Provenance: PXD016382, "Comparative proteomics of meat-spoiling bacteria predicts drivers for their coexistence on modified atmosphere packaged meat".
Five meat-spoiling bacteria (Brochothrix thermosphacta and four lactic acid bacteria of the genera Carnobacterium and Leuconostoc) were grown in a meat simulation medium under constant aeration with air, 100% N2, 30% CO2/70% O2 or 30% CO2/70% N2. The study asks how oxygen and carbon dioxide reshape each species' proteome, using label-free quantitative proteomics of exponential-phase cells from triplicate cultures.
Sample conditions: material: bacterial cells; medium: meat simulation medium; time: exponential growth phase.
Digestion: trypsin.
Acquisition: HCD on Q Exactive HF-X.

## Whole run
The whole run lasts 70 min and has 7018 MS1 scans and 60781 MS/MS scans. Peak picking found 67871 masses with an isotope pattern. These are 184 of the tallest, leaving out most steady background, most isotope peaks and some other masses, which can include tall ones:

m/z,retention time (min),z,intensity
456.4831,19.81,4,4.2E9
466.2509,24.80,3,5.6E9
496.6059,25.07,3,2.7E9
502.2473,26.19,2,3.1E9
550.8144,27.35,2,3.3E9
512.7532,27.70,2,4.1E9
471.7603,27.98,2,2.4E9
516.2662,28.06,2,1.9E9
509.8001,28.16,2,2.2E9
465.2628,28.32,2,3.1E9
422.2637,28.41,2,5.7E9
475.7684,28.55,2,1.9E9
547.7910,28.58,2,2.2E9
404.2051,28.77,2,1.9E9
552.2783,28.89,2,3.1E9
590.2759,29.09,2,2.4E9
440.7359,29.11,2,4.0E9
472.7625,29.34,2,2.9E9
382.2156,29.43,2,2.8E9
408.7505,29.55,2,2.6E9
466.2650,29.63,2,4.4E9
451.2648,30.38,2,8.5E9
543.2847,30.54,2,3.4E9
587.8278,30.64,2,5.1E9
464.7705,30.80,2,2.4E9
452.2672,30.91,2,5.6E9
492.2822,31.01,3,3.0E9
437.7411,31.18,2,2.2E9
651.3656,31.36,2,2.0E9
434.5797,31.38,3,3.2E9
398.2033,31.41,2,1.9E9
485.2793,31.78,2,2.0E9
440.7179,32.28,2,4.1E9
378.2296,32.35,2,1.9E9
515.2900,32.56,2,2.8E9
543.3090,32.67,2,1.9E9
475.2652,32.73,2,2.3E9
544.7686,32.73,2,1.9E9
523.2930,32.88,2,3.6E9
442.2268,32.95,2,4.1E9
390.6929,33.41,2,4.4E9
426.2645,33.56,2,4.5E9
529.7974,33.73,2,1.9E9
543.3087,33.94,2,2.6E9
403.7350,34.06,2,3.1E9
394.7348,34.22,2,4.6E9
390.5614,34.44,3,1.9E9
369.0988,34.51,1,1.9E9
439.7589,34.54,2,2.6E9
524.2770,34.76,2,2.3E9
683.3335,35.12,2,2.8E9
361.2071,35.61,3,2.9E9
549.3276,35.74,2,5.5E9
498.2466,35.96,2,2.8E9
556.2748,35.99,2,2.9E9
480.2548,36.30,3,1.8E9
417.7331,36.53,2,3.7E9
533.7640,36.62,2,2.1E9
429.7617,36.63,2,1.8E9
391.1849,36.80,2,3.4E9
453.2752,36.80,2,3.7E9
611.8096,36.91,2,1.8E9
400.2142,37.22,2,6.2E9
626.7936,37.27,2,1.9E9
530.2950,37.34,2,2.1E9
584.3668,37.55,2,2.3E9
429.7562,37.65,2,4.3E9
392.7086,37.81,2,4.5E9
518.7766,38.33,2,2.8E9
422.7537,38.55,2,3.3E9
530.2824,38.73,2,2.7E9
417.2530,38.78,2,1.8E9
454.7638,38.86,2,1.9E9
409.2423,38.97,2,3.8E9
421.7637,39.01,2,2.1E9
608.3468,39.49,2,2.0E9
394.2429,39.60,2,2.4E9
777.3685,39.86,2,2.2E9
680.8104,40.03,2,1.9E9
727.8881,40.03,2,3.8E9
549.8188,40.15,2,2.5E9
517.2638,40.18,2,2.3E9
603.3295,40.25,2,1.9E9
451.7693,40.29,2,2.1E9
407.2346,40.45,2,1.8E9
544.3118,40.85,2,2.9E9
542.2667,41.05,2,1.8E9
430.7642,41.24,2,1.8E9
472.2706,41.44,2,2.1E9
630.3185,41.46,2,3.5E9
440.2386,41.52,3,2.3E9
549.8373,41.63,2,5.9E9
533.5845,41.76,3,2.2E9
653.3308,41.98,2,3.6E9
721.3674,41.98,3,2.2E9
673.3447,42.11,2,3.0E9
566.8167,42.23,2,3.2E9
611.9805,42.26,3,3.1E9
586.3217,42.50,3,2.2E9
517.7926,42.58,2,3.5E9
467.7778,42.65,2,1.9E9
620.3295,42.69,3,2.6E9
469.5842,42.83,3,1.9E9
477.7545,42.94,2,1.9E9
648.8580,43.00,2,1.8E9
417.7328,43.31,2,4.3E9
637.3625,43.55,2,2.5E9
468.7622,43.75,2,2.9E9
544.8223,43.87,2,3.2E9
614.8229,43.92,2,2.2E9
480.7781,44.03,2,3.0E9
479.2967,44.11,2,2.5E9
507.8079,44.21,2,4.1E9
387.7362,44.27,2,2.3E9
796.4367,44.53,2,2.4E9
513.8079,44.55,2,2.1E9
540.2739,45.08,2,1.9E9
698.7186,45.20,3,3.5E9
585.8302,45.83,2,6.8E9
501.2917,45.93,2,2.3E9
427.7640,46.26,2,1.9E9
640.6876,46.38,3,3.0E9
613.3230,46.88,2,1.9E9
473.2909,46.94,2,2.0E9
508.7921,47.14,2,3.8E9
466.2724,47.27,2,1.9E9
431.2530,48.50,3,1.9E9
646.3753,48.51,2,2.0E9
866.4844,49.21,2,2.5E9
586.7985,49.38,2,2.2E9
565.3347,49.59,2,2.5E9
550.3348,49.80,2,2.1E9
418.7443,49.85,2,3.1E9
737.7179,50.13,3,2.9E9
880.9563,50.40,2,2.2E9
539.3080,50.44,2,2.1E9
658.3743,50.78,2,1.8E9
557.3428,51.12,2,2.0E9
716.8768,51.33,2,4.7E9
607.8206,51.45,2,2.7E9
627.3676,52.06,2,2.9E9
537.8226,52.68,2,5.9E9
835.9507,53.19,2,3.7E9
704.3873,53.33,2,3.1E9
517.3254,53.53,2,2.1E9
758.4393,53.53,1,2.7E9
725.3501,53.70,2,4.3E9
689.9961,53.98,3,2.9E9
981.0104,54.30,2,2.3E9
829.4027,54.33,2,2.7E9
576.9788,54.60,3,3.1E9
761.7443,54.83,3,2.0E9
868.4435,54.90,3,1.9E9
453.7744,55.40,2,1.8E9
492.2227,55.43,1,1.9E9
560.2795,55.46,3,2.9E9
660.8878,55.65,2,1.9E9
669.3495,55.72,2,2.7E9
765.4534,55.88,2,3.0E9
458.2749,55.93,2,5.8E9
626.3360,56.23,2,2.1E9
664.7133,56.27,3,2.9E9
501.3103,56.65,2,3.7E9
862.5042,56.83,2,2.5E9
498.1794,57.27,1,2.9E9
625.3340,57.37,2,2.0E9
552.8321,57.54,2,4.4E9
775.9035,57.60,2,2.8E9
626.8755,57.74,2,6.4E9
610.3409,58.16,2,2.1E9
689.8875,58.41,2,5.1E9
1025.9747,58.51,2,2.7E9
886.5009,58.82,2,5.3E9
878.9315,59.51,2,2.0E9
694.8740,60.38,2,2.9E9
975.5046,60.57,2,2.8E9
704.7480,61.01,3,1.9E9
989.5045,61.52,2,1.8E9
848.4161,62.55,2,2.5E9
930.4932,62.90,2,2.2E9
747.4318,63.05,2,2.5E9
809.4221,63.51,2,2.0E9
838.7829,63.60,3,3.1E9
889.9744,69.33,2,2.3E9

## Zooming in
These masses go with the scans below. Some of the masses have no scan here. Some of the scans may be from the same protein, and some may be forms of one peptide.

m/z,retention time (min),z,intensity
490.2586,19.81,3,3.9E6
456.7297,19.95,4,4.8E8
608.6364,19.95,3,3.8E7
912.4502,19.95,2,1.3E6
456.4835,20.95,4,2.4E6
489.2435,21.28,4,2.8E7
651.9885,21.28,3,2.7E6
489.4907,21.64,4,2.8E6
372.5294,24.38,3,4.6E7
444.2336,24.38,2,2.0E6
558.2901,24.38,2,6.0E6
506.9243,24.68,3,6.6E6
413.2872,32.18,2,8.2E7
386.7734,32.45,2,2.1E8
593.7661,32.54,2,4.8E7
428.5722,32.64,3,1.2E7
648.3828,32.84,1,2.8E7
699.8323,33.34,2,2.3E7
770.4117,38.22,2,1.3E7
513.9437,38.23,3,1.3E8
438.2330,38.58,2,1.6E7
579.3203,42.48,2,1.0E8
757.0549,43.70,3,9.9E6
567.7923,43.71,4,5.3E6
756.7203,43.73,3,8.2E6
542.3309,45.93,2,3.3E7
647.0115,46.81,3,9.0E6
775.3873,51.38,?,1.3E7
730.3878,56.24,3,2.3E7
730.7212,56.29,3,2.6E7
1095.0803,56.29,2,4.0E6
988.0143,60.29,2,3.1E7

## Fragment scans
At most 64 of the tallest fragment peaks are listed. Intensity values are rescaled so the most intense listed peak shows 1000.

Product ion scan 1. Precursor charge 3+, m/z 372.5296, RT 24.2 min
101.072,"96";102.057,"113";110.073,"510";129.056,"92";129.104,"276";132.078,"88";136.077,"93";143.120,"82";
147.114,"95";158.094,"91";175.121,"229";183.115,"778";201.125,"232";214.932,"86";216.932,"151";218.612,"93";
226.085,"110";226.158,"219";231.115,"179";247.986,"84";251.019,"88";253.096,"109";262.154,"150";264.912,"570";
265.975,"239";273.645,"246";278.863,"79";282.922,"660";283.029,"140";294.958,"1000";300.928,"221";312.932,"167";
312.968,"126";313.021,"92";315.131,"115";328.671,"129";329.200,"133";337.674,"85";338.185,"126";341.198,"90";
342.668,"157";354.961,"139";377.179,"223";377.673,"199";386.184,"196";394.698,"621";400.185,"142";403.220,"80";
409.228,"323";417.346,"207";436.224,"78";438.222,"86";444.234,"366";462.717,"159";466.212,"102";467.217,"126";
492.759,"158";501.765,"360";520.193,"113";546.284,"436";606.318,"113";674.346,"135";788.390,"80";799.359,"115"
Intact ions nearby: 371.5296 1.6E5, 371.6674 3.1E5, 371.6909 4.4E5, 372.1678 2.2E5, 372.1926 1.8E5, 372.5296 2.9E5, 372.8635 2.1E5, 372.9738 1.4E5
What each peak is:
m/z 175.121: y1
m/z 338.185: y2
m/z 409.228: y3
m/z 546.284: y4
m/z 273.645: y4(2+)
m/z 674.346: y5
m/z 337.674: y5(2+)
m/z 788.390: y6
m/z 394.698: y6(2+)
m/z 444.234: y7(2+)
m/z 158.094: y1-NH3
m/z 386.184: y6-NH3(2+)
m/z 462.717: b8-NH3(2+)
m/z 102.057: a1
m/z 201.125: a2
m/z 101.072: imm(Q)
m/z 110.073: imm(H)
m/z 136.077: imm(Y)
Top hit: EVVNQHAYR, probability 99%

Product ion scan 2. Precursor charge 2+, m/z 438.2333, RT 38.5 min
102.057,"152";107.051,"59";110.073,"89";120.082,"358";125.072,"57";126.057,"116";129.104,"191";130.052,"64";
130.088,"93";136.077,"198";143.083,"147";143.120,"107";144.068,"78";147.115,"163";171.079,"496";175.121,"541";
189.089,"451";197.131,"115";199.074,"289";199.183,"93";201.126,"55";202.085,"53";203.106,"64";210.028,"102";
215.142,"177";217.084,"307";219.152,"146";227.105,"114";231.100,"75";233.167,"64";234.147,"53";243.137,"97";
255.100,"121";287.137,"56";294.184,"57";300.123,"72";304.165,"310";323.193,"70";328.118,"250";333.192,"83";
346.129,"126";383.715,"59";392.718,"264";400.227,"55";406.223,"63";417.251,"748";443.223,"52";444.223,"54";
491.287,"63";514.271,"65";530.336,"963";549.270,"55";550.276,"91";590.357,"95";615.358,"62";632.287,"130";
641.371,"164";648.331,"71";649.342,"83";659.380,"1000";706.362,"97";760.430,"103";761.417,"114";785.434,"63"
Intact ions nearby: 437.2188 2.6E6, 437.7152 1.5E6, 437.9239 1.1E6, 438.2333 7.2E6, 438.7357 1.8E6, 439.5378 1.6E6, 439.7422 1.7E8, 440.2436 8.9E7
What each peak is:
m/z 175.121: y1
m/z 304.165: y2
m/z 417.251: y3
m/z 530.336: y4
m/z 659.380: y5
m/z 760.430: y6
m/z 217.084: b2
m/z 346.129: b3
m/z 287.137: y2-NH3
m/z 400.227: y3-NH3
m/z 641.371: y5-H2O
m/z 199.074: b2-H2O
m/z 328.118: b3-H2O
m/z 189.089: a2
m/z 203.106: int(TE-CO)
m/z 215.142: int(EL-CO)
m/z 231.100: int(TE)
m/z 243.137: int(EL)
m/z 102.057: imm(E)
Top hit: N[Deamidated]TELLER, probability 98%

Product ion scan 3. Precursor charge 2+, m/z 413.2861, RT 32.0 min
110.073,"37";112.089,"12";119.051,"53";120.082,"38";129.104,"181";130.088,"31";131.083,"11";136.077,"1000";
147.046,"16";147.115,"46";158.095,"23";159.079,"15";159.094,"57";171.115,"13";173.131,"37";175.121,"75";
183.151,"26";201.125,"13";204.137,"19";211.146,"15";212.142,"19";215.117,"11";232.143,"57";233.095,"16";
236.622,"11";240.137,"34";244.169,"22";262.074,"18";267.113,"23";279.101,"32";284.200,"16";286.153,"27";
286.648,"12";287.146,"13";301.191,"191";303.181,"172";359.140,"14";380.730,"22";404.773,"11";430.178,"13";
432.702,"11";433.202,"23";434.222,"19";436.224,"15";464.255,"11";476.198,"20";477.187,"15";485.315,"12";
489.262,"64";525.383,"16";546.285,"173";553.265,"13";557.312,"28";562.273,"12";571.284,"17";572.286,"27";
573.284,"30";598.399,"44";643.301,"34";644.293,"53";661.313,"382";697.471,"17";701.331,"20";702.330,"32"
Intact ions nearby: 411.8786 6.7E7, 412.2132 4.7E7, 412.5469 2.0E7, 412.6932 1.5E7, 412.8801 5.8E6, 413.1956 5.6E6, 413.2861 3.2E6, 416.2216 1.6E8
What each peak is:
m/z 147.115: y1
m/z 204.137: y2
m/z 301.191: y3
m/z 485.315: y5
m/z 598.399: y6
m/z 697.471: y7
m/z 525.383: b5
m/z 129.104: y1-H2O
m/z 130.088: y1-NH3
m/z 211.146: b2-NH3
m/z 404.773: precursor-NH3(2+)
Top hit: KVIAIPGK, probability 90%

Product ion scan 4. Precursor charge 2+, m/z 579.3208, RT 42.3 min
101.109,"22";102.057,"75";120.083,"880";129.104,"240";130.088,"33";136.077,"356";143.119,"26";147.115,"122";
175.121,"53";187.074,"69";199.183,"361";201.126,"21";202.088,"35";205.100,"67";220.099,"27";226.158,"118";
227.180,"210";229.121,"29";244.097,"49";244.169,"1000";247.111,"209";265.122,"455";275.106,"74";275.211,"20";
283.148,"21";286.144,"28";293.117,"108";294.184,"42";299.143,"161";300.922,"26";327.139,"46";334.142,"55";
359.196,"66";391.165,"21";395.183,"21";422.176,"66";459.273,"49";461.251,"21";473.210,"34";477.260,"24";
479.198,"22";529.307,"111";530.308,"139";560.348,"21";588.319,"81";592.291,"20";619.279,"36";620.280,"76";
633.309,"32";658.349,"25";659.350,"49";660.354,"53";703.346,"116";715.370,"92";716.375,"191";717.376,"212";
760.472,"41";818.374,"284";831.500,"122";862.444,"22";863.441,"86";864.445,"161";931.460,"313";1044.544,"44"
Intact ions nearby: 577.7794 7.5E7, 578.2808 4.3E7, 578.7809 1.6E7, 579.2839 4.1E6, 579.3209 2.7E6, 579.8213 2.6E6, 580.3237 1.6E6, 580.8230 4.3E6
What each peak is:
m/z 175.121: y1
m/z 459.273: y4
m/z 588.319: y5
m/z 703.346: y6
m/z 818.374: y7
m/z 931.460: y8
m/z 1044.544: y9
m/z 227.180: b2
m/z 199.183: a2
m/z 102.057: imm(E)
Top hit: LLIDDEGQVR, probability 99%
Probable co-eluting peptide: EYFGEGIDPK (2+), giving y1 147.115, y2 244.169, b2 293.117, y3 359.196, y5 529.307, y6 658.349, y7 715.370, y8 862.444

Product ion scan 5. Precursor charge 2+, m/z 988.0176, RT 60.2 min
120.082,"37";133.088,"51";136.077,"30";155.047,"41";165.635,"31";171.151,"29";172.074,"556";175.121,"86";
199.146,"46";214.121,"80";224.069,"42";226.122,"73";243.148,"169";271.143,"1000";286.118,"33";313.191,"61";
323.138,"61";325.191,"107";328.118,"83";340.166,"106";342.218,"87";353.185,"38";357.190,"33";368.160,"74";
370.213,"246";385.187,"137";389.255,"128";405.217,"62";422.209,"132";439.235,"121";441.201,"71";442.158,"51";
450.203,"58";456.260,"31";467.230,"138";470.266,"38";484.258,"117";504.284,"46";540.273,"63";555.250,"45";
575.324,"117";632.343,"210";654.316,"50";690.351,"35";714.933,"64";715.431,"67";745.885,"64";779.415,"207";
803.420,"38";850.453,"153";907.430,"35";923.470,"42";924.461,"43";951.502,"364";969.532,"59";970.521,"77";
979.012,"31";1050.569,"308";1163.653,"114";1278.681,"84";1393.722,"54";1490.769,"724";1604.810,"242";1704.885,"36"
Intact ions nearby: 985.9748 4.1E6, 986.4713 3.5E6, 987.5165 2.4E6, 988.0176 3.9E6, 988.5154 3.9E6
What each peak is:
m/z 175.121: y1
m/z 389.255: y3
m/z 504.284: y4
m/z 575.324: y5
m/z 632.343: y6
m/z 779.415: y7
m/z 850.453: y8
m/z 951.502: y9
m/z 1050.569: y10
m/z 1163.653: y11
m/z 1278.681: y12
m/z 1393.722: y13
m/z 1490.769: y14
m/z 745.885: y14(2+)
m/z 1604.810: y15
m/z 172.074: b2
m/z 271.143: b3
m/z 370.213: b4
m/z 484.258: b5
m/z 924.461: b9
m/z 155.047: b2-NH3
m/z 353.185: b4-NH3
m/z 467.230: b5-NH3
m/z 907.430: b9-NH3
m/z 243.148: a3
m/z 342.218: a4
m/z 456.260: a5
m/z 171.151: int(VV-CO)
m/z 199.146: int(VV)
m/z 214.121: int(NV)
m/z 313.191: int(NVV)
m/z 328.118: int(PDD)
m/z 441.201: int(PDDI)
m/z 540.273: int(PDDIV)
m/z 120.082: imm(F)
Top hit: GNVVNPDDIVTAFGADTLR at M+1, probability 99%

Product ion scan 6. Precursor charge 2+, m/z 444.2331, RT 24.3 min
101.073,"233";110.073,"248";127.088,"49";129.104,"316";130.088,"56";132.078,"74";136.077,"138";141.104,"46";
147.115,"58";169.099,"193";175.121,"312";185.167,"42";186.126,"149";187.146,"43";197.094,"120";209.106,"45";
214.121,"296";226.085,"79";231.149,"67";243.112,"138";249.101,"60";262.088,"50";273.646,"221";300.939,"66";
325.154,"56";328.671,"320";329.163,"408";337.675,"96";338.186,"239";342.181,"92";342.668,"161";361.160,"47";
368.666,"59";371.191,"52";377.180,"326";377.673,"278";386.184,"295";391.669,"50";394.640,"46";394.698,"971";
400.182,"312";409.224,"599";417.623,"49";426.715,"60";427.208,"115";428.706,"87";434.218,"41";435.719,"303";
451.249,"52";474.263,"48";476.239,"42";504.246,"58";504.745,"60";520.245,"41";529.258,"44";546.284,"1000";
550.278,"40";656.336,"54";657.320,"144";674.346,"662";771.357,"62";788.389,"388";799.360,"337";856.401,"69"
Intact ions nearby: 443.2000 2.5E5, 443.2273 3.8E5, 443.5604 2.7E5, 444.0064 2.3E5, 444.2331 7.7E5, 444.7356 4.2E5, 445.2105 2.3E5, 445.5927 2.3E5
Against scan 1, the neutral mass is about 228.12 Da lighter. The two peak together, so the shorter may have broken off the longer in the ion source. Shared peaks include that scan's y2, y3, y4, y4(2+), y5, y5(2+), y6 and y6(2+).
What each peak is:
m/z 175.121: y1
m/z 338.186: y2
m/z 409.224: y3
m/z 546.284: y4
m/z 273.646: y4(2+)
m/z 674.346: y5
m/z 337.675: y5(2+)
m/z 788.389: y6
m/z 394.698: y6(2+)
m/z 214.121: b2
m/z 342.181: b3
m/z 550.278: b5
m/z 529.258: y4-NH3
m/z 657.320: y5-NH3
m/z 329.163: y5-NH3(2+)
m/z 771.357: y6-NH3
m/z 386.184: y6-NH3(2+)
m/z 197.094: b2-NH3
m/z 325.154: b3-NH3
m/z 186.126: a2
m/z 435.719: precursor-NH3(2+)
m/z 209.106: int(HA)
m/z 243.112: int(NQ)
m/z 101.073: imm(Q)
m/z 110.073: imm(H)
m/z 136.077: imm(Y)
Top hit: VNQHAYR, probability 99%

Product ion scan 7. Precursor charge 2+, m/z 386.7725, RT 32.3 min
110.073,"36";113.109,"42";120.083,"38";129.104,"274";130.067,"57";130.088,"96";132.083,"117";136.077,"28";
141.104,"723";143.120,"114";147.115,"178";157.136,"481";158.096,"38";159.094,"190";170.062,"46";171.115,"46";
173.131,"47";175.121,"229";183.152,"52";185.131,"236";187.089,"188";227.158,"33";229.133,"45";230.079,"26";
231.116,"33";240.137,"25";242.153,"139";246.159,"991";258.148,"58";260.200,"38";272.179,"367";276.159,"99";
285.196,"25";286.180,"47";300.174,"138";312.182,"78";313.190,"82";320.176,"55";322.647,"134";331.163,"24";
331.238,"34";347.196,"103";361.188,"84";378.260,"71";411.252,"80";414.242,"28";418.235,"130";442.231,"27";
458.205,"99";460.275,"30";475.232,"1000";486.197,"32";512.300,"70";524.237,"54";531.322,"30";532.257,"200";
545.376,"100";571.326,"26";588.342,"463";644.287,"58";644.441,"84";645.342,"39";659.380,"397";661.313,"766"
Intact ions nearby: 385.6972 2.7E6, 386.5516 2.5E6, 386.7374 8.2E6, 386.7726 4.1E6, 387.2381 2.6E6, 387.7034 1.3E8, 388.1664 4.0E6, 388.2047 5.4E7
What each peak is:
m/z 147.115: y1
m/z 260.200: y2
m/z 331.238: y3
m/z 545.376: y5
m/z 644.441: y6
m/z 129.104: y1-H2O
m/z 130.088: y1-NH3
m/z 378.260: precursor-NH3(2+)
Top hit: KVTIAIK, probability 90%
Probable co-eluting peptide: LAGLAAEK (2+), giving b2 185.131, b3 242.153, y2 276.159, y3 347.196, y4 418.235, y5 531.322, y6 588.342, y7 659.380

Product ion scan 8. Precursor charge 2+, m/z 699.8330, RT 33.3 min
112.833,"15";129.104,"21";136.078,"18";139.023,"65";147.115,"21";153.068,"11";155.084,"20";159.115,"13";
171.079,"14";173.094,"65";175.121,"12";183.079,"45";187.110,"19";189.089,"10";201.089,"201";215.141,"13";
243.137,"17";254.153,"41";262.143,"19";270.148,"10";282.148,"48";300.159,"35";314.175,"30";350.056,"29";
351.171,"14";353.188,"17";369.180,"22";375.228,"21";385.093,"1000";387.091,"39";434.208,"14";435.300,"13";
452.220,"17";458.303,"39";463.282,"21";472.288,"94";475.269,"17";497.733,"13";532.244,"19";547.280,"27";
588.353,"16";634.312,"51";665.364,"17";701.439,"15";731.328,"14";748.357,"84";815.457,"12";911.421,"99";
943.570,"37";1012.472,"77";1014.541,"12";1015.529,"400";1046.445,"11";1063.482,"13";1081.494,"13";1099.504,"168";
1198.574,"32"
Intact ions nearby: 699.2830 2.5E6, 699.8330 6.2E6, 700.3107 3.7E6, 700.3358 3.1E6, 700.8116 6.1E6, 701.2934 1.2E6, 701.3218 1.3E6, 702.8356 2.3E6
What each peak is:
m/z 147.115: y1
m/z 262.143: y2
m/z 375.228: y3
m/z 547.280: y5
m/z 634.312: y6
m/z 748.357: y7
m/z 911.421: y8
m/z 1012.472: y9
m/z 1099.504: y10
m/z 1198.574: y11
m/z 201.089: b2
m/z 300.159: b3
m/z 129.104: y1-H2O
m/z 731.328: y7-NH3
m/z 497.733: y9-H2O(2+)
m/z 1081.494: y10-H2O
m/z 183.079: b2-H2O
m/z 282.148: b3-H2O
m/z 369.180: b4-H2O
m/z 173.094: a2
m/z 136.078: imm(Y)
Top hit: EAVSTYNSGDLDK, probability 99%

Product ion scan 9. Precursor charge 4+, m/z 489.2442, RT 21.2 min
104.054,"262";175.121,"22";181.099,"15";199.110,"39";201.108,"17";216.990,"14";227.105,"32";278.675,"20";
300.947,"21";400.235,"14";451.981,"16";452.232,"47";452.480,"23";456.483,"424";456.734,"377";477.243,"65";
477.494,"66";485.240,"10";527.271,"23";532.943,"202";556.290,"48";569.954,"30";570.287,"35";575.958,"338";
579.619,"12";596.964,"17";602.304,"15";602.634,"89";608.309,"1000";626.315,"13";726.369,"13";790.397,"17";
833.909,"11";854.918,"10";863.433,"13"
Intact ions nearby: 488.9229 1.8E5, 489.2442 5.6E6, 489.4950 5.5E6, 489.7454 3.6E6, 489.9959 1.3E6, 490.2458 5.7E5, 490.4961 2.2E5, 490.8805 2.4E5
What each peak is:
m/z 175.121: y1
m/z 400.235: y3
m/z 278.675: y4(2+)
m/z 556.290: y9(2+)
m/z 532.943: y13(3+)
m/z 863.433: y14(2+)
m/z 575.958: y14(3+)
m/z 608.309: y15(3+)
m/z 456.483: y15(4+)
m/z 726.369: y12-NH3(2+)
m/z 790.397: y13-NH3(2+)
m/z 854.918: y14-NH3(2+)
m/z 201.108: a2
m/z 199.110: int(PE-CO)
m/z 227.105: int(PE)
m/z 104.054: imm(M)
m/z 456.734: y15(4+) isotope
Top hit: MPEQNSRPQNSERPQR, probability 99%

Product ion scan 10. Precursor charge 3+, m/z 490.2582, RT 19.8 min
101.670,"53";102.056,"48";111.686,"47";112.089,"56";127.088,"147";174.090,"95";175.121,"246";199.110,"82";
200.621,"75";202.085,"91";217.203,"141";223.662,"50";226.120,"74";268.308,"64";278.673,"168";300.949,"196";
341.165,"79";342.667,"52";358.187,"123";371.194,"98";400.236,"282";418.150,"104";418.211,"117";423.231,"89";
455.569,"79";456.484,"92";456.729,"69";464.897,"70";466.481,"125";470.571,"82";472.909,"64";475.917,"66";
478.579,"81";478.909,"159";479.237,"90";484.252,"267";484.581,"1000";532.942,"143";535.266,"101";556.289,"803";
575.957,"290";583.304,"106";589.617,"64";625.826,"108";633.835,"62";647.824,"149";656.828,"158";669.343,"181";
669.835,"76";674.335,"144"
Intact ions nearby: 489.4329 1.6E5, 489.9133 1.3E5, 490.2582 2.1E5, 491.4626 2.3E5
Compared with scan 9, the neutral mass is about 485.19 Da lighter. Shared peaks include scan 9's y1, y3, y4(2+) and y9(2+).
What each peak is:
m/z 175.121: y1
m/z 400.236: y3
m/z 200.621: y3(2+)
m/z 278.673: y4(2+)
m/z 556.289: y9(2+)
m/z 371.194: y9(3+)
m/z 423.231: y10(3+)
m/z 202.085: b2
m/z 358.187: b3
m/z 583.304: b5
m/z 535.266: b9(2+)
m/z 647.824: b11(2+)
m/z 625.826: y10-NH3(2+)
m/z 669.343: y11-NH3(2+)
m/z 174.090: a2
m/z 484.252: precursor-H2O(3+)
m/z 484.581: precursor-NH3(3+)
m/z 226.120: int(PQ)
m/z 102.056: imm(E)
m/z 112.089: imm(R-NH3)
Top hit: NSRPQNSERPQR, probability 99%

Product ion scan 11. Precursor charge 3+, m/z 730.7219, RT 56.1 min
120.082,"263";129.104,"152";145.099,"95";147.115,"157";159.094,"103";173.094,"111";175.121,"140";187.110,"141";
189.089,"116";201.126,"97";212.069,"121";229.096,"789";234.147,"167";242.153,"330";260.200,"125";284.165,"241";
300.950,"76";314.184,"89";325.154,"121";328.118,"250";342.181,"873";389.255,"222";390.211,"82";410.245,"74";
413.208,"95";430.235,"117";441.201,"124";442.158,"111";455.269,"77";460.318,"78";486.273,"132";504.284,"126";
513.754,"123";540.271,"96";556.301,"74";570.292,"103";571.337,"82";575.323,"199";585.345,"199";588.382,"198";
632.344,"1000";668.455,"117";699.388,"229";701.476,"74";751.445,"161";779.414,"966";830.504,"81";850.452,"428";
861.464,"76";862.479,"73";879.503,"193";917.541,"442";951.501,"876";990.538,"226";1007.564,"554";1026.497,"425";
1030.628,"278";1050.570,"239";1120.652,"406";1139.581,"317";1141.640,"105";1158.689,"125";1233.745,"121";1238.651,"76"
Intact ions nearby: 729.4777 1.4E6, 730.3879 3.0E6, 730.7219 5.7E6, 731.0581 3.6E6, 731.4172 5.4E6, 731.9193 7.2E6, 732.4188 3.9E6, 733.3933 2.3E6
What each peak is:
m/z 175.121: y1
m/z 389.255: y3
m/z 504.284: y4
m/z 575.323: y5
m/z 632.344: y6
m/z 779.414: y7
m/z 390.211: y7(2+)
m/z 850.452: y8
m/z 951.501: y9
m/z 1050.570: y10
m/z 486.273: b5
m/z 585.345: b6
m/z 699.388: b7
m/z 1026.497: b10
m/z 513.754: b10(2+)
m/z 1139.581: b11
m/z 570.292: b11(2+)
m/z 1238.651: b12
m/z 145.099: int(TA-CO)
m/z 173.094: int(TA)
m/z 201.126: int(VT)
m/z 328.118: int(PDD)
m/z 410.245: int(VVNP)
m/z 441.201: int(PDDI)
m/z 540.271: int(PDDIV)
m/z 120.082: imm(F)
Top hit: SKGNVVNPDDIVTAFGADTLR at M+1, probability 99%

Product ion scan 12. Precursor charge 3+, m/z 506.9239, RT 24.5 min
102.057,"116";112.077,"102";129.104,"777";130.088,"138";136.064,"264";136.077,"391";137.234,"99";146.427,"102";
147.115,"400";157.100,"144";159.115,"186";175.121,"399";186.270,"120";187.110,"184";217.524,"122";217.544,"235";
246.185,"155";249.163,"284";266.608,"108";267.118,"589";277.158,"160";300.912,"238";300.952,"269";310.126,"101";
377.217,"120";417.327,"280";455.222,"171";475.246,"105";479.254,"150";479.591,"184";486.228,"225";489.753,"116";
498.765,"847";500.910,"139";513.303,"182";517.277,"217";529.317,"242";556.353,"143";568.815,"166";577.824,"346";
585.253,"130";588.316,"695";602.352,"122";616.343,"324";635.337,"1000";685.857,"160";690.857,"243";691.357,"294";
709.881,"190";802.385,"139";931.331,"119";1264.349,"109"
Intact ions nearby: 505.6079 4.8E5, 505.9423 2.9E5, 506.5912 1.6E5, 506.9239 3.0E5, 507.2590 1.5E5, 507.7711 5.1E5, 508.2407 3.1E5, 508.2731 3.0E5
What each peak is: no assignments
Top hit: unassigned

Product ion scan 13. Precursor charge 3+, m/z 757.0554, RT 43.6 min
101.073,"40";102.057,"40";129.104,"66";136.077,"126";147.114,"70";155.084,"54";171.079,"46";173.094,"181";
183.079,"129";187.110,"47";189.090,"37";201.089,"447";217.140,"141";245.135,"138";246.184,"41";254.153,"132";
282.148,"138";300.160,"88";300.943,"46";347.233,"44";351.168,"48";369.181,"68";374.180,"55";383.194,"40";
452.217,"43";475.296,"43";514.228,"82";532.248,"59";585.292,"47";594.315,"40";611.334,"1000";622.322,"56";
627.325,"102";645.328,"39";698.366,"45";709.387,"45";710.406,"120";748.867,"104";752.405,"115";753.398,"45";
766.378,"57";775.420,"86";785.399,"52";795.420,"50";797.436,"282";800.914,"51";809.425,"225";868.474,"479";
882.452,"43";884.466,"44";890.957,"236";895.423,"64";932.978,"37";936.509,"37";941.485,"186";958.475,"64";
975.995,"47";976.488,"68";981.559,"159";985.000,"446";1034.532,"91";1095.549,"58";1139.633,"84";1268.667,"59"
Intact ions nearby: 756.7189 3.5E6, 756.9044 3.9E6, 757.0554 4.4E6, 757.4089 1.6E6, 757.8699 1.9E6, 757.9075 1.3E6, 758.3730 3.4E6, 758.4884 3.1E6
What each peak is:
m/z 147.114: y1
m/z 246.184: y2
m/z 347.233: y3
m/z 475.296: y4
m/z 775.420: y6
m/z 752.405: y13(2+)
m/z 809.425: y14(2+)
m/z 890.957: y15(2+)
m/z 941.485: y16(2+)
m/z 985.000: y17(2+)
m/z 1034.532: y18(2+)
m/z 201.089: b2
m/z 300.160: b3
m/z 129.104: y1-H2O
m/z 800.914: y14-NH3(2+)
m/z 882.452: y15-NH3(2+)
m/z 932.978: y16-NH3(2+)
m/z 975.995: y17-H2O(2+)
m/z 976.488: y17-NH3(2+)
m/z 183.079: b2-H2O
m/z 282.148: b3-H2O
m/z 369.181: b4-H2O
m/z 102.057: a1
m/z 173.094: a2
m/z 171.079: int(ST-H2O)
m/z 187.110: int(VS)
m/z 189.090: int(ST)
m/z 101.073: imm(Q)
m/z 136.077: imm(Y)
Top hit: EAVSTYNSGDLDKIYHQTVK at M+1, probability 99%

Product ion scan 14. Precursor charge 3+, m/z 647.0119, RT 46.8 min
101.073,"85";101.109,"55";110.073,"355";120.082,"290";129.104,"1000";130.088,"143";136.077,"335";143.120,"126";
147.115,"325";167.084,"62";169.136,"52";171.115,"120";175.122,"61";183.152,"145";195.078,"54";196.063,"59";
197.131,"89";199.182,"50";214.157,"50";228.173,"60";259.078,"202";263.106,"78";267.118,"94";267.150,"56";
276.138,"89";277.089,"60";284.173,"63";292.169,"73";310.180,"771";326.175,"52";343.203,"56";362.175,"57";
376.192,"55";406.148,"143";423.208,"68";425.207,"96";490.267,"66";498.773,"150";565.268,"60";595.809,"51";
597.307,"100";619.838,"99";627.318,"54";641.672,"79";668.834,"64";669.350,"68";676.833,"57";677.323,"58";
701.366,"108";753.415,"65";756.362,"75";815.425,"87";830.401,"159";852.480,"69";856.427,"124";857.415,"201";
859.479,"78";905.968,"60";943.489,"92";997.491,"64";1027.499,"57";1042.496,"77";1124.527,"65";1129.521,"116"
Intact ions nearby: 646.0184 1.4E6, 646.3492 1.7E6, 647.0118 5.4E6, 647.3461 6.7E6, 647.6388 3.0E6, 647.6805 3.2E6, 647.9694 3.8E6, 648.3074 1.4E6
What each peak is:
m/z 147.115: y1
m/z 310.180: y2
m/z 425.207: y3
m/z 830.401: y6
m/z 943.489: y7
m/z 668.834: y11(2+)
m/z 856.427: y14(2+)
m/z 905.968: y15(2+)
m/z 228.173: b2
m/z 343.203: b3
m/z 490.267: b4
m/z 859.479: b8
m/z 498.773: b9(2+)
m/z 619.838: b11(2+)
m/z 701.366: b12(2+)
m/z 815.425: b14(2+)
m/z 129.104: y1-H2O
m/z 130.088: y1-NH3
m/z 292.169: y2-H2O
m/z 326.175: b3-NH3
m/z 101.109: a1
m/z 263.106: int(DF)
m/z 362.175: int(VDF)
m/z 376.192: int(DFI)
m/z 110.073: imm(H)
m/z 120.082: imm(F)
m/z 136.077: imm(Y)
Top hit: KVDFIAANHIEYIDYK, probability 99%
Probable co-eluting peptide: EM[Oxidation]FFQISGQTEDDLHK (3+), giving b2 277.089, y2 284.173, y5 627.318, y6 756.362, y7 857.415, y9 1042.496, y10 1129.521

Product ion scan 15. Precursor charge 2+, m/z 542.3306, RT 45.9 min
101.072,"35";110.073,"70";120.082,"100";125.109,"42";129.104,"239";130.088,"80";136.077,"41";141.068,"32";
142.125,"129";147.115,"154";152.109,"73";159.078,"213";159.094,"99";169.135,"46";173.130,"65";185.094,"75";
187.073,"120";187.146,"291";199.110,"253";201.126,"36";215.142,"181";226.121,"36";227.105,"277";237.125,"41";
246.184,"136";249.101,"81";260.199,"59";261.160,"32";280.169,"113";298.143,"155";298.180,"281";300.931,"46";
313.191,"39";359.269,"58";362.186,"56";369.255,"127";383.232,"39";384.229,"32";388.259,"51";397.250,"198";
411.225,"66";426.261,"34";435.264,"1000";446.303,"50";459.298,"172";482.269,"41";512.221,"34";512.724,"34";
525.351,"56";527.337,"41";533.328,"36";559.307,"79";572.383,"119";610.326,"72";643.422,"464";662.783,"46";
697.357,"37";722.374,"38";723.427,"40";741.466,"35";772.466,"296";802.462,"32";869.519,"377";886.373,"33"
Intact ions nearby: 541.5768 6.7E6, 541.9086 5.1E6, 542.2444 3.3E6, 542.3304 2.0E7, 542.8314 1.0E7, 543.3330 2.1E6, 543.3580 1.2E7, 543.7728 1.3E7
What each peak is:
m/z 147.115: y1
m/z 260.199: y2
m/z 388.259: y3
m/z 459.298: y4
m/z 572.383: y5
m/z 643.422: y6
m/z 772.466: y7
m/z 869.519: y8
m/z 435.264: y8(2+)
m/z 215.142: b2
m/z 129.104: y1-H2O
m/z 130.088: y1-NH3
m/z 426.261: y8-H2O(2+)
m/z 187.146: a2
m/z 533.328: precursor-H2O(2+)
m/z 199.110: int(TP)
m/z 227.105: int(PE)
m/z 298.143: int(PEA)
m/z 313.191: int(IAQ)
m/z 384.229: int(AIAQ)
m/z 482.269: int(PEAIA)
m/z 610.326: int(PEAIAQ)
m/z 101.072: imm(Q)
Top hit: LTPEAIAQLK, probability 99%

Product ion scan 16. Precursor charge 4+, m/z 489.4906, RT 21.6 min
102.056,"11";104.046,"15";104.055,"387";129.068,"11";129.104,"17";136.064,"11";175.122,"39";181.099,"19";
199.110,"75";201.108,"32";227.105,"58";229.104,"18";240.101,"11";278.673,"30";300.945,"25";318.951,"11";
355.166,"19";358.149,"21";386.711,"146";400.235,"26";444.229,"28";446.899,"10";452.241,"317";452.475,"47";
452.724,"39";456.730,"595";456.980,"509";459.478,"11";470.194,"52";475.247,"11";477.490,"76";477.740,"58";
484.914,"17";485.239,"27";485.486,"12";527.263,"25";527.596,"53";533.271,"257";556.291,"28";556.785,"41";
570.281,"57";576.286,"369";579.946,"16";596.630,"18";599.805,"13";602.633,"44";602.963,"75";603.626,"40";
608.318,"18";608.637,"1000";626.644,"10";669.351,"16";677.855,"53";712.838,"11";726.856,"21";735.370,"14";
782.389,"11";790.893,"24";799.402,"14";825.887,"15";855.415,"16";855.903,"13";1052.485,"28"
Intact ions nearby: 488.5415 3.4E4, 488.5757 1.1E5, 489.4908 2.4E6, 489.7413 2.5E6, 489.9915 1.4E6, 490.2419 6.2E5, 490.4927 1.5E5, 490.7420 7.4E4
Against scan 9, the neutral mass is about 0.99 Da heavier. The peaks in common include that scan's y1, y3 and y4(2+). Moved by the same mass, divided by the ion's charge: that scan's y9(2+) to 556.785, y13(3+) to 533.271, y14(3+) to 576.286, y15(3+) to 608.637, y15(4+) to 456.730.
What each peak is:
m/z 175.122: y1
m/z 400.235: y3
m/z 278.673: y4(2+)
m/z 386.711: y6(2+)
m/z 444.229: y7(2+)
m/z 556.785: y9(2+)
m/z 735.370: y12(2+)
m/z 799.402: y13(2+)
m/z 533.271: y13(3+)
m/z 576.286: y14(3+)
m/z 608.637: y15(3+)
m/z 456.730: y15(4+)
m/z 229.104: b2
m/z 358.149: b3
m/z 669.351: y11-H2O(2+)
m/z 726.856: y12-NH3(2+)
m/z 790.893: y13-NH3(2+)
m/z 855.415: y14-NH3(2+)
m/z 201.108: a2
m/z 485.239: precursor-NH3(4+)
m/z 199.110: int(PE-CO)
m/z 227.105: int(PE)
m/z 355.166: int(PEQ)
m/z 102.056: imm(E)
m/z 104.055: imm(M)
m/z 456.980: y15(4+) isotope
m/z 485.486: precursor-NH3(4+) isotope
Top hit: MPEQNSRPQN[Deamidated]SERPQR, probability 50%; else MPEQN[Deamidated]SRPQNSERPQR, probability 45%
The site of the modification is ambiguous.

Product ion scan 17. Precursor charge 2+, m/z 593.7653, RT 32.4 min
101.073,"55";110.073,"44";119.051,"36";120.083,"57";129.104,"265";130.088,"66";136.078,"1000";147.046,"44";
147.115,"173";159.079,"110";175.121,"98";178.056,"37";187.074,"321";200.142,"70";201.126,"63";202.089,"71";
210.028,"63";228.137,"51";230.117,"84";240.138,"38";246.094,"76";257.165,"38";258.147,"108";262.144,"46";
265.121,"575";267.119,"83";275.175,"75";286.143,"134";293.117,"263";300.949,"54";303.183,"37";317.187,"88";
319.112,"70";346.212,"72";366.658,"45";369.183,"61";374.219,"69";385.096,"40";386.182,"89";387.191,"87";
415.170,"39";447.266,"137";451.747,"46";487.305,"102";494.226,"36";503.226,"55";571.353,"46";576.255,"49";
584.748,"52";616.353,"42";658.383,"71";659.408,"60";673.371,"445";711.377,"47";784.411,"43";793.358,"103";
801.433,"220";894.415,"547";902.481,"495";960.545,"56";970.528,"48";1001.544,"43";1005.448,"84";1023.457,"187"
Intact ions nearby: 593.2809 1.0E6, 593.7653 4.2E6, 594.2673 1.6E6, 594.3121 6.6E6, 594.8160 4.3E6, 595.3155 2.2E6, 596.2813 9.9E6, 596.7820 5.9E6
What each peak is: no assignments
Top hit: no confident match

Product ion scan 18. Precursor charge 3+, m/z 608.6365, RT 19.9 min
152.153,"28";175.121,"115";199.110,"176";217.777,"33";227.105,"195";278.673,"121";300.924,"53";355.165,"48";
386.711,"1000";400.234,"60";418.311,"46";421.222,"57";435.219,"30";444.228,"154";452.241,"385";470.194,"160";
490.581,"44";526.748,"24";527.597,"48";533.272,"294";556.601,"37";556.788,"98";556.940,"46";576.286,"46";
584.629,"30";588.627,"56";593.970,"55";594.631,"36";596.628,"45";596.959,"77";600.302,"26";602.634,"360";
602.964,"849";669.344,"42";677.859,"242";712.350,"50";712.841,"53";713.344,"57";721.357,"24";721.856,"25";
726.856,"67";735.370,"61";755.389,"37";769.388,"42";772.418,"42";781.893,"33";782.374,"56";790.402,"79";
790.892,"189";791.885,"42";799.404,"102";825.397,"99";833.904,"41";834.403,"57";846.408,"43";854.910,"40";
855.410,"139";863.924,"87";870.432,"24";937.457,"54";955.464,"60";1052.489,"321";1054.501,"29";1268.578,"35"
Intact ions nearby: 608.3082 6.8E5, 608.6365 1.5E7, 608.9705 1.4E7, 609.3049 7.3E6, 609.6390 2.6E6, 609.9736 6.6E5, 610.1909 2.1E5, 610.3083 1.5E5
Compared with scan 9, this peptide measures about 130.06 Da lighter. The peaks in common include scan 9's y1, y3 and y4(2+).
What each peak is:
m/z 175.121: y1
m/z 400.234: y3
m/z 278.673: y4(2+)
m/z 772.418: y6
m/z 386.711: y6(2+)
m/z 444.228: y7(2+)
m/z 556.788: y9(2+)
m/z 735.370: y12(2+)
m/z 490.581: y12(3+)
m/z 799.404: y13(2+)
m/z 533.272: y13(3+)
m/z 863.924: y14(2+)
m/z 576.286: y14(3+)
m/z 227.105: b2
m/z 355.165: b3
m/z 712.350: b6
m/z 937.457: b8
m/z 1052.489: b9
m/z 526.748: b9(2+)
m/z 1268.578: b11
m/z 712.841: b12(2+)
m/z 825.397: b14(2+)
m/z 755.389: y6-NH3
m/z 435.219: y7-H2O(2+)
m/z 669.344: y11-H2O(2+)
m/z 726.856: y12-NH3(2+)
m/z 790.402: y13-H2O(2+)
m/z 790.892: y13-NH3(2+)
m/z 854.910: y14-H2O(2+)
m/z 855.410: y14-NH3(2+)
m/z 199.110: a2
m/z 602.634: precursor-H2O(3+)
m/z 602.964: precursor-NH3(3+)
m/z 713.344: b12(2+) isotope
Top hit: PEQNSRPQN[Deamidated]SERPQR, probability 99%

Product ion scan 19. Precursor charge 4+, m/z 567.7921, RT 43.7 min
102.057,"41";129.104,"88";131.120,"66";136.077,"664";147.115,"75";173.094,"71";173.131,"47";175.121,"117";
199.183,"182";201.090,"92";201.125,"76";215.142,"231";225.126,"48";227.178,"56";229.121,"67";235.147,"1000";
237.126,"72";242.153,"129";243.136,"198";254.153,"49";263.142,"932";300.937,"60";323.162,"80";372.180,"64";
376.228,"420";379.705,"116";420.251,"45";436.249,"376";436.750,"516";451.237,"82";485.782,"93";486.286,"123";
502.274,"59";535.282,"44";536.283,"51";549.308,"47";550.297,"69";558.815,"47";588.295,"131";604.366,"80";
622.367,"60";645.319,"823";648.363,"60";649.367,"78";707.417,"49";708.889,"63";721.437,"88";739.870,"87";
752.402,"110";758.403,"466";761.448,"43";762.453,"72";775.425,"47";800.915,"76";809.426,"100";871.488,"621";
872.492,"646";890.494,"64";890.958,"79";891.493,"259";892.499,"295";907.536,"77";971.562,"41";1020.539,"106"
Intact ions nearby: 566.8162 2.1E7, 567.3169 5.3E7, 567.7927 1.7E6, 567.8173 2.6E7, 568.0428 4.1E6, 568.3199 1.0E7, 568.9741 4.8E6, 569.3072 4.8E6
What each peak is:
m/z 147.115: y1
m/z 775.425: y6
m/z 708.889: y12(2+)
m/z 752.402: y13(2+)
m/z 809.426: y14(2+)
m/z 890.958: y15(2+)
m/z 201.090: b2
m/z 129.104: y1-H2O
m/z 800.915: y14-NH3(2+)
m/z 102.057: a1
m/z 173.094: a2
m/z 136.077: imm(Y)
Top hit: EAVSTYNSGDLDKIYHQTVK, probability 90%
Probable co-eluting peptide: YVLIGHFER (2+), giving y1 175.121, b2 263.142, b3 376.228, y3 451.237, y4 588.295, y5 645.319, y6 758.403, y7 871.488

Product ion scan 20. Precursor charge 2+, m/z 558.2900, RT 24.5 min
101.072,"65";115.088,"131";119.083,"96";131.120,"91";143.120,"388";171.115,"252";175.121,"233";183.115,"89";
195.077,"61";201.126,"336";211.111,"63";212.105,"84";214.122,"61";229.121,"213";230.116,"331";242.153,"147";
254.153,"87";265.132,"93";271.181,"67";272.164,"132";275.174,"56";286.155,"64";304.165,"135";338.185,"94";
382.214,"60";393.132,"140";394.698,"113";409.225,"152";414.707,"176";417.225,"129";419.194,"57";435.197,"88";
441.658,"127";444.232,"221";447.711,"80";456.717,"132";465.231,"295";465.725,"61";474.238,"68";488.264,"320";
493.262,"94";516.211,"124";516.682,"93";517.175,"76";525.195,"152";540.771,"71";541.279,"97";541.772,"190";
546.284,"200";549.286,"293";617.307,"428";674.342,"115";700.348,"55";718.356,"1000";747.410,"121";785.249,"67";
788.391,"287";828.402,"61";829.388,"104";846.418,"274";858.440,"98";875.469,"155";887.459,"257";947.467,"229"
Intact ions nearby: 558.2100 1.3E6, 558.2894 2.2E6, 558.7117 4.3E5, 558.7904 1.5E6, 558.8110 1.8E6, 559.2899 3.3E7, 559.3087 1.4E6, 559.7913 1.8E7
Same neutral mass as scan 1, in a different charge state and at about the same time. The peaks in common include scan 1's y1, y2, y3, y4, y5, y6, y6(2+) and y7(2+).
What each peak is:
m/z 175.121: y1
m/z 338.185: y2
m/z 409.225: y3
m/z 546.284: y4
m/z 674.342: y5
m/z 788.391: y6
m/z 394.698: y6(2+)
m/z 887.459: y7
m/z 444.232: y7(2+)
m/z 229.121: b2
m/z 265.132: y4-NH3(2+)
m/z 211.111: b2-H2O
m/z 201.126: a2
m/z 549.286: precursor-H2O(2+)
m/z 101.072: imm(Q)
Top hit: EVVNQHAYR, probability 99%

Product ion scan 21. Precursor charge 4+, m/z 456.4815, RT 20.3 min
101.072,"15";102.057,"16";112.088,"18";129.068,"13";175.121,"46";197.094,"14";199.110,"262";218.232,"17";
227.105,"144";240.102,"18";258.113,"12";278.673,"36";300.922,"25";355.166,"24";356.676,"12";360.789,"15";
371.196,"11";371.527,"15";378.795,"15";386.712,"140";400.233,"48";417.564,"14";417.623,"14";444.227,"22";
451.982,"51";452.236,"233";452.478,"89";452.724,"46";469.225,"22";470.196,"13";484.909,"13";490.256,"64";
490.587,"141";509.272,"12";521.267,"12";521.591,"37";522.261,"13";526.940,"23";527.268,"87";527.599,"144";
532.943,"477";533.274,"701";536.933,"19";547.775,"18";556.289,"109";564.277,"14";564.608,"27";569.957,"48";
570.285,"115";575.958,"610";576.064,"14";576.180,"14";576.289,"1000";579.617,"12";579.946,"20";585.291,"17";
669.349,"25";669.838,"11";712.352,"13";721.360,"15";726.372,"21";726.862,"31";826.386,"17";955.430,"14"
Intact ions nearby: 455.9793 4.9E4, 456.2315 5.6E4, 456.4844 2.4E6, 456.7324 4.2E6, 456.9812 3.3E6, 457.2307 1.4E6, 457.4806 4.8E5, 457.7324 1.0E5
Compared with scan 18, the neutral mass is about 0.99 Da lighter. Shared peaks include that scan's b2, b3, b6, y1, y3, y4(2+) and y6(2+). Shifted by that mass, divided by the ion's charge: scan 18's y9(2+) to 556.289, y12(3+) to 490.256, y13(3+) to 532.943, y14(3+) to 575.958.
What each peak is:
m/z 175.121: y1
m/z 400.233: y3
m/z 278.673: y4(2+)
m/z 386.712: y6(2+)
m/z 556.289: y9(2+)
m/z 371.196: y9(3+)
m/z 452.236: y11(3+)
m/z 490.256: y12(3+)
m/z 532.943: y13(3+)
m/z 575.958: y14(3+)
m/z 227.105: b2
m/z 355.166: b3
m/z 712.352: b6
m/z 356.676: b6(2+)
m/z 547.775: y9-NH3(2+)
m/z 669.349: y11-NH3(2+)
m/z 726.372: y12-NH3(2+)
m/z 199.110: a2
m/z 451.982: precursor-H2O(4+)
m/z 240.102: int(EQ-H2O)
m/z 258.113: int(EQ)
m/z 101.072: imm(Q)
m/z 102.057: imm(E)
m/z 112.088: imm(R-NH3)
m/z 371.527: y9(3+) isotope
m/z 533.274: y13(3+) isotope
m/z 576.289: y14(3+) isotope
Top hit: PEQNSRPQNSERPQR, probability 90%

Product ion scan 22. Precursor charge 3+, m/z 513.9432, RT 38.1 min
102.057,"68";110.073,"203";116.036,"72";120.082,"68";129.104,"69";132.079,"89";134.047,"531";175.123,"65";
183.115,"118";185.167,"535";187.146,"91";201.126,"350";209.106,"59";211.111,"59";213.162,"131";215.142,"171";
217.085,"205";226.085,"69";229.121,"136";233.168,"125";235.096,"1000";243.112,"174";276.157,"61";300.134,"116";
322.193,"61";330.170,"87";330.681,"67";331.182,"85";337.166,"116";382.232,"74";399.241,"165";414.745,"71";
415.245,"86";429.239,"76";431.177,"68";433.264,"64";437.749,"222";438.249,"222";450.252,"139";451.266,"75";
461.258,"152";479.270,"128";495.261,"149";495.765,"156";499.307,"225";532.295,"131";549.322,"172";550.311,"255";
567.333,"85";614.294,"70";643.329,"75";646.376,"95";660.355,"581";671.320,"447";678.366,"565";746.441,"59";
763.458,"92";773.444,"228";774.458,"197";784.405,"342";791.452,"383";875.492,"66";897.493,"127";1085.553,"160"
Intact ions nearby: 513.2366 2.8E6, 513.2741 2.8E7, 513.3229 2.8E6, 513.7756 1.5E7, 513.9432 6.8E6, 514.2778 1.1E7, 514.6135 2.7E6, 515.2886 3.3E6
What each peak is:
m/z 276.157: y2
m/z 614.294: y5
m/z 671.320: y6
m/z 784.405: y7
m/z 897.493: y8
m/z 1085.553: y10
m/z 213.162: b2
m/z 643.329: b6
m/z 129.104: y1-H2O
m/z 495.261: b5-NH3
m/z 185.167: a2
m/z 300.134: int(NQG)
m/z 415.245: int(GMIL)
m/z 431.177: int(NQGM)
m/z 102.057: imm(E)
m/z 110.073: imm(H)
Top hit: LVNQGMILGSNHEK, probability 99%

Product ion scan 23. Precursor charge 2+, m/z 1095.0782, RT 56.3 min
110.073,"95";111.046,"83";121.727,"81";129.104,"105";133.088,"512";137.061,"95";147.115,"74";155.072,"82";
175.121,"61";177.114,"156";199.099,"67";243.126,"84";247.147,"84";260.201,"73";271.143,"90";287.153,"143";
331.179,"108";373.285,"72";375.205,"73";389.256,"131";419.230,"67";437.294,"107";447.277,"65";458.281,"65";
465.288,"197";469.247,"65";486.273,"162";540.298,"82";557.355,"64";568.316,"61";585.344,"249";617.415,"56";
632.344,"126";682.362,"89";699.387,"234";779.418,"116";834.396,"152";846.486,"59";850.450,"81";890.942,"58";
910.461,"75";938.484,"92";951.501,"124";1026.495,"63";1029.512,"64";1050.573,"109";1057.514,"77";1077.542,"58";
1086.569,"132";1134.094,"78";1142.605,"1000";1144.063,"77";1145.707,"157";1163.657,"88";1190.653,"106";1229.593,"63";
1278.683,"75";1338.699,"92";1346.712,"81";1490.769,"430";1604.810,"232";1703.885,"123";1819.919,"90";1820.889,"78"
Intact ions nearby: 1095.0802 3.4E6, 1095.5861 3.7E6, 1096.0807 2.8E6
What each peak is:
m/z 175.121: y1
m/z 389.256: y3
m/z 632.344: y6
m/z 779.418: y7
m/z 850.450: y8
m/z 951.501: y9
m/z 1050.573: y10
m/z 1163.657: y11
m/z 1278.683: y12
m/z 1490.769: y14
m/z 1604.810: y15
m/z 1703.885: y16
m/z 486.273: b5
m/z 585.344: b6
m/z 699.387: b7
m/z 1026.495: b10
m/z 469.247: b5-NH3
m/z 568.316: b6-NH3
m/z 682.362: b7-NH3
m/z 458.281: a5
m/z 1086.569: precursor-NH3(2+)
m/z 271.143: int(GNV)
Top hit: SKGNVVNPDDIVTAFGADTLR, probability 99%

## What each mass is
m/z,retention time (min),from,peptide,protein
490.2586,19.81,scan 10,NSRPQNSERPQR,rpsR
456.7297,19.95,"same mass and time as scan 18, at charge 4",PEQNSRPQN[Deamidated]SERPQR,rpsR
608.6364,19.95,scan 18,PEQNSRPQN[Deamidated]SERPQR,rpsR
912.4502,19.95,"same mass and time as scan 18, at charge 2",PEQNSRPQN[Deamidated]SERPQR,rpsR
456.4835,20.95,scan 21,PEQNSRPQNSERPQR,rpsR
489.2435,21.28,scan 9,MPEQNSRPQNSERPQR,rpsR
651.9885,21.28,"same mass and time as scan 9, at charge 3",MPEQNSRPQNSERPQR,rpsR
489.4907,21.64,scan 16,MPEQNSRPQN[Deamidated]SERPQR (site uncertain),rpsR
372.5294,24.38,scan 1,EVVNQHAYR,ABC transporter permease (A0ABS7V286)
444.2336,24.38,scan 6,VNQHAYR,ABC transporter permease (A0ABS7V286)
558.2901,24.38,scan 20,EVVNQHAYR,ABC transporter permease (A0ABS7V286)
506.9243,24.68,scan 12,unassigned,-
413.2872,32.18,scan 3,KVIAIPGK,leuS
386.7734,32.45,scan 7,KVTIAIK,rpsR
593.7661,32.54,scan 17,unassigned,-
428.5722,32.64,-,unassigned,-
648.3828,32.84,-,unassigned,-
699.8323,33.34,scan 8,EAVSTYNSGDLDK,leuS
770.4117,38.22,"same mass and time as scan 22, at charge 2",LVNQGMILGSNHEK,leuS
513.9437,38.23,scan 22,LVNQGMILGSNHEK,leuS
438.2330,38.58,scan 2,N[Deamidated]TELLER,rpsR
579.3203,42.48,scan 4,LLIDDEGQVR,leuS
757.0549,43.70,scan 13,EAVSTYNSGDLDKIYHQTVK at M+1,leuS
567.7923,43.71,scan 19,EAVSTYNSGDLDKIYHQTVK,leuS
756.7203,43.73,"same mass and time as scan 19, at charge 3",EAVSTYNSGDLDKIYHQTVK,leuS
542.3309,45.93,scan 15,LTPEAIAQLK,ABC transporter permease (A0ABS7V286)
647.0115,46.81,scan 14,KVDFIAANHIEYIDYK,rpsR
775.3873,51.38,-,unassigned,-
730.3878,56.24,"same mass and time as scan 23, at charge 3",SKGNVVNPDDIVTAFGADTLR,leuS
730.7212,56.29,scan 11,SKGNVVNPDDIVTAFGADTLR at M+1,leuS
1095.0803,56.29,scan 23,SKGNVVNPDDIVTAFGADTLR,leuS
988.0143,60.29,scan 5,GNVVNPDDIVTAFGADTLR at M+1,leuS

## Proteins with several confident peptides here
- Scans 1, 6, 15 and 20: 3 peptides of ABC transporter permease (KIJ07_01290, A0ABS7V286). These scans cover residues 40-49 and 216-224 of its 305 residues.
- Scans 2, 7, 9, 10, 14, 16, 18 and 21: 6 peptides of Small ribosomal subunit protein bS18 (rpsR, A0AB35G135). These scans cover residues 1-16, 29-51 and 74-80 of its 94 residues.
- Scans 3, 4, 5, 8, 11, 13, 19, 22 and 23: 7 peptides of Leucine--tRNA ligase (leuS, A0AB35FZN8). These scans cover residues 562-575, 579-599, 632-661 and 789-796 of its 803 residues.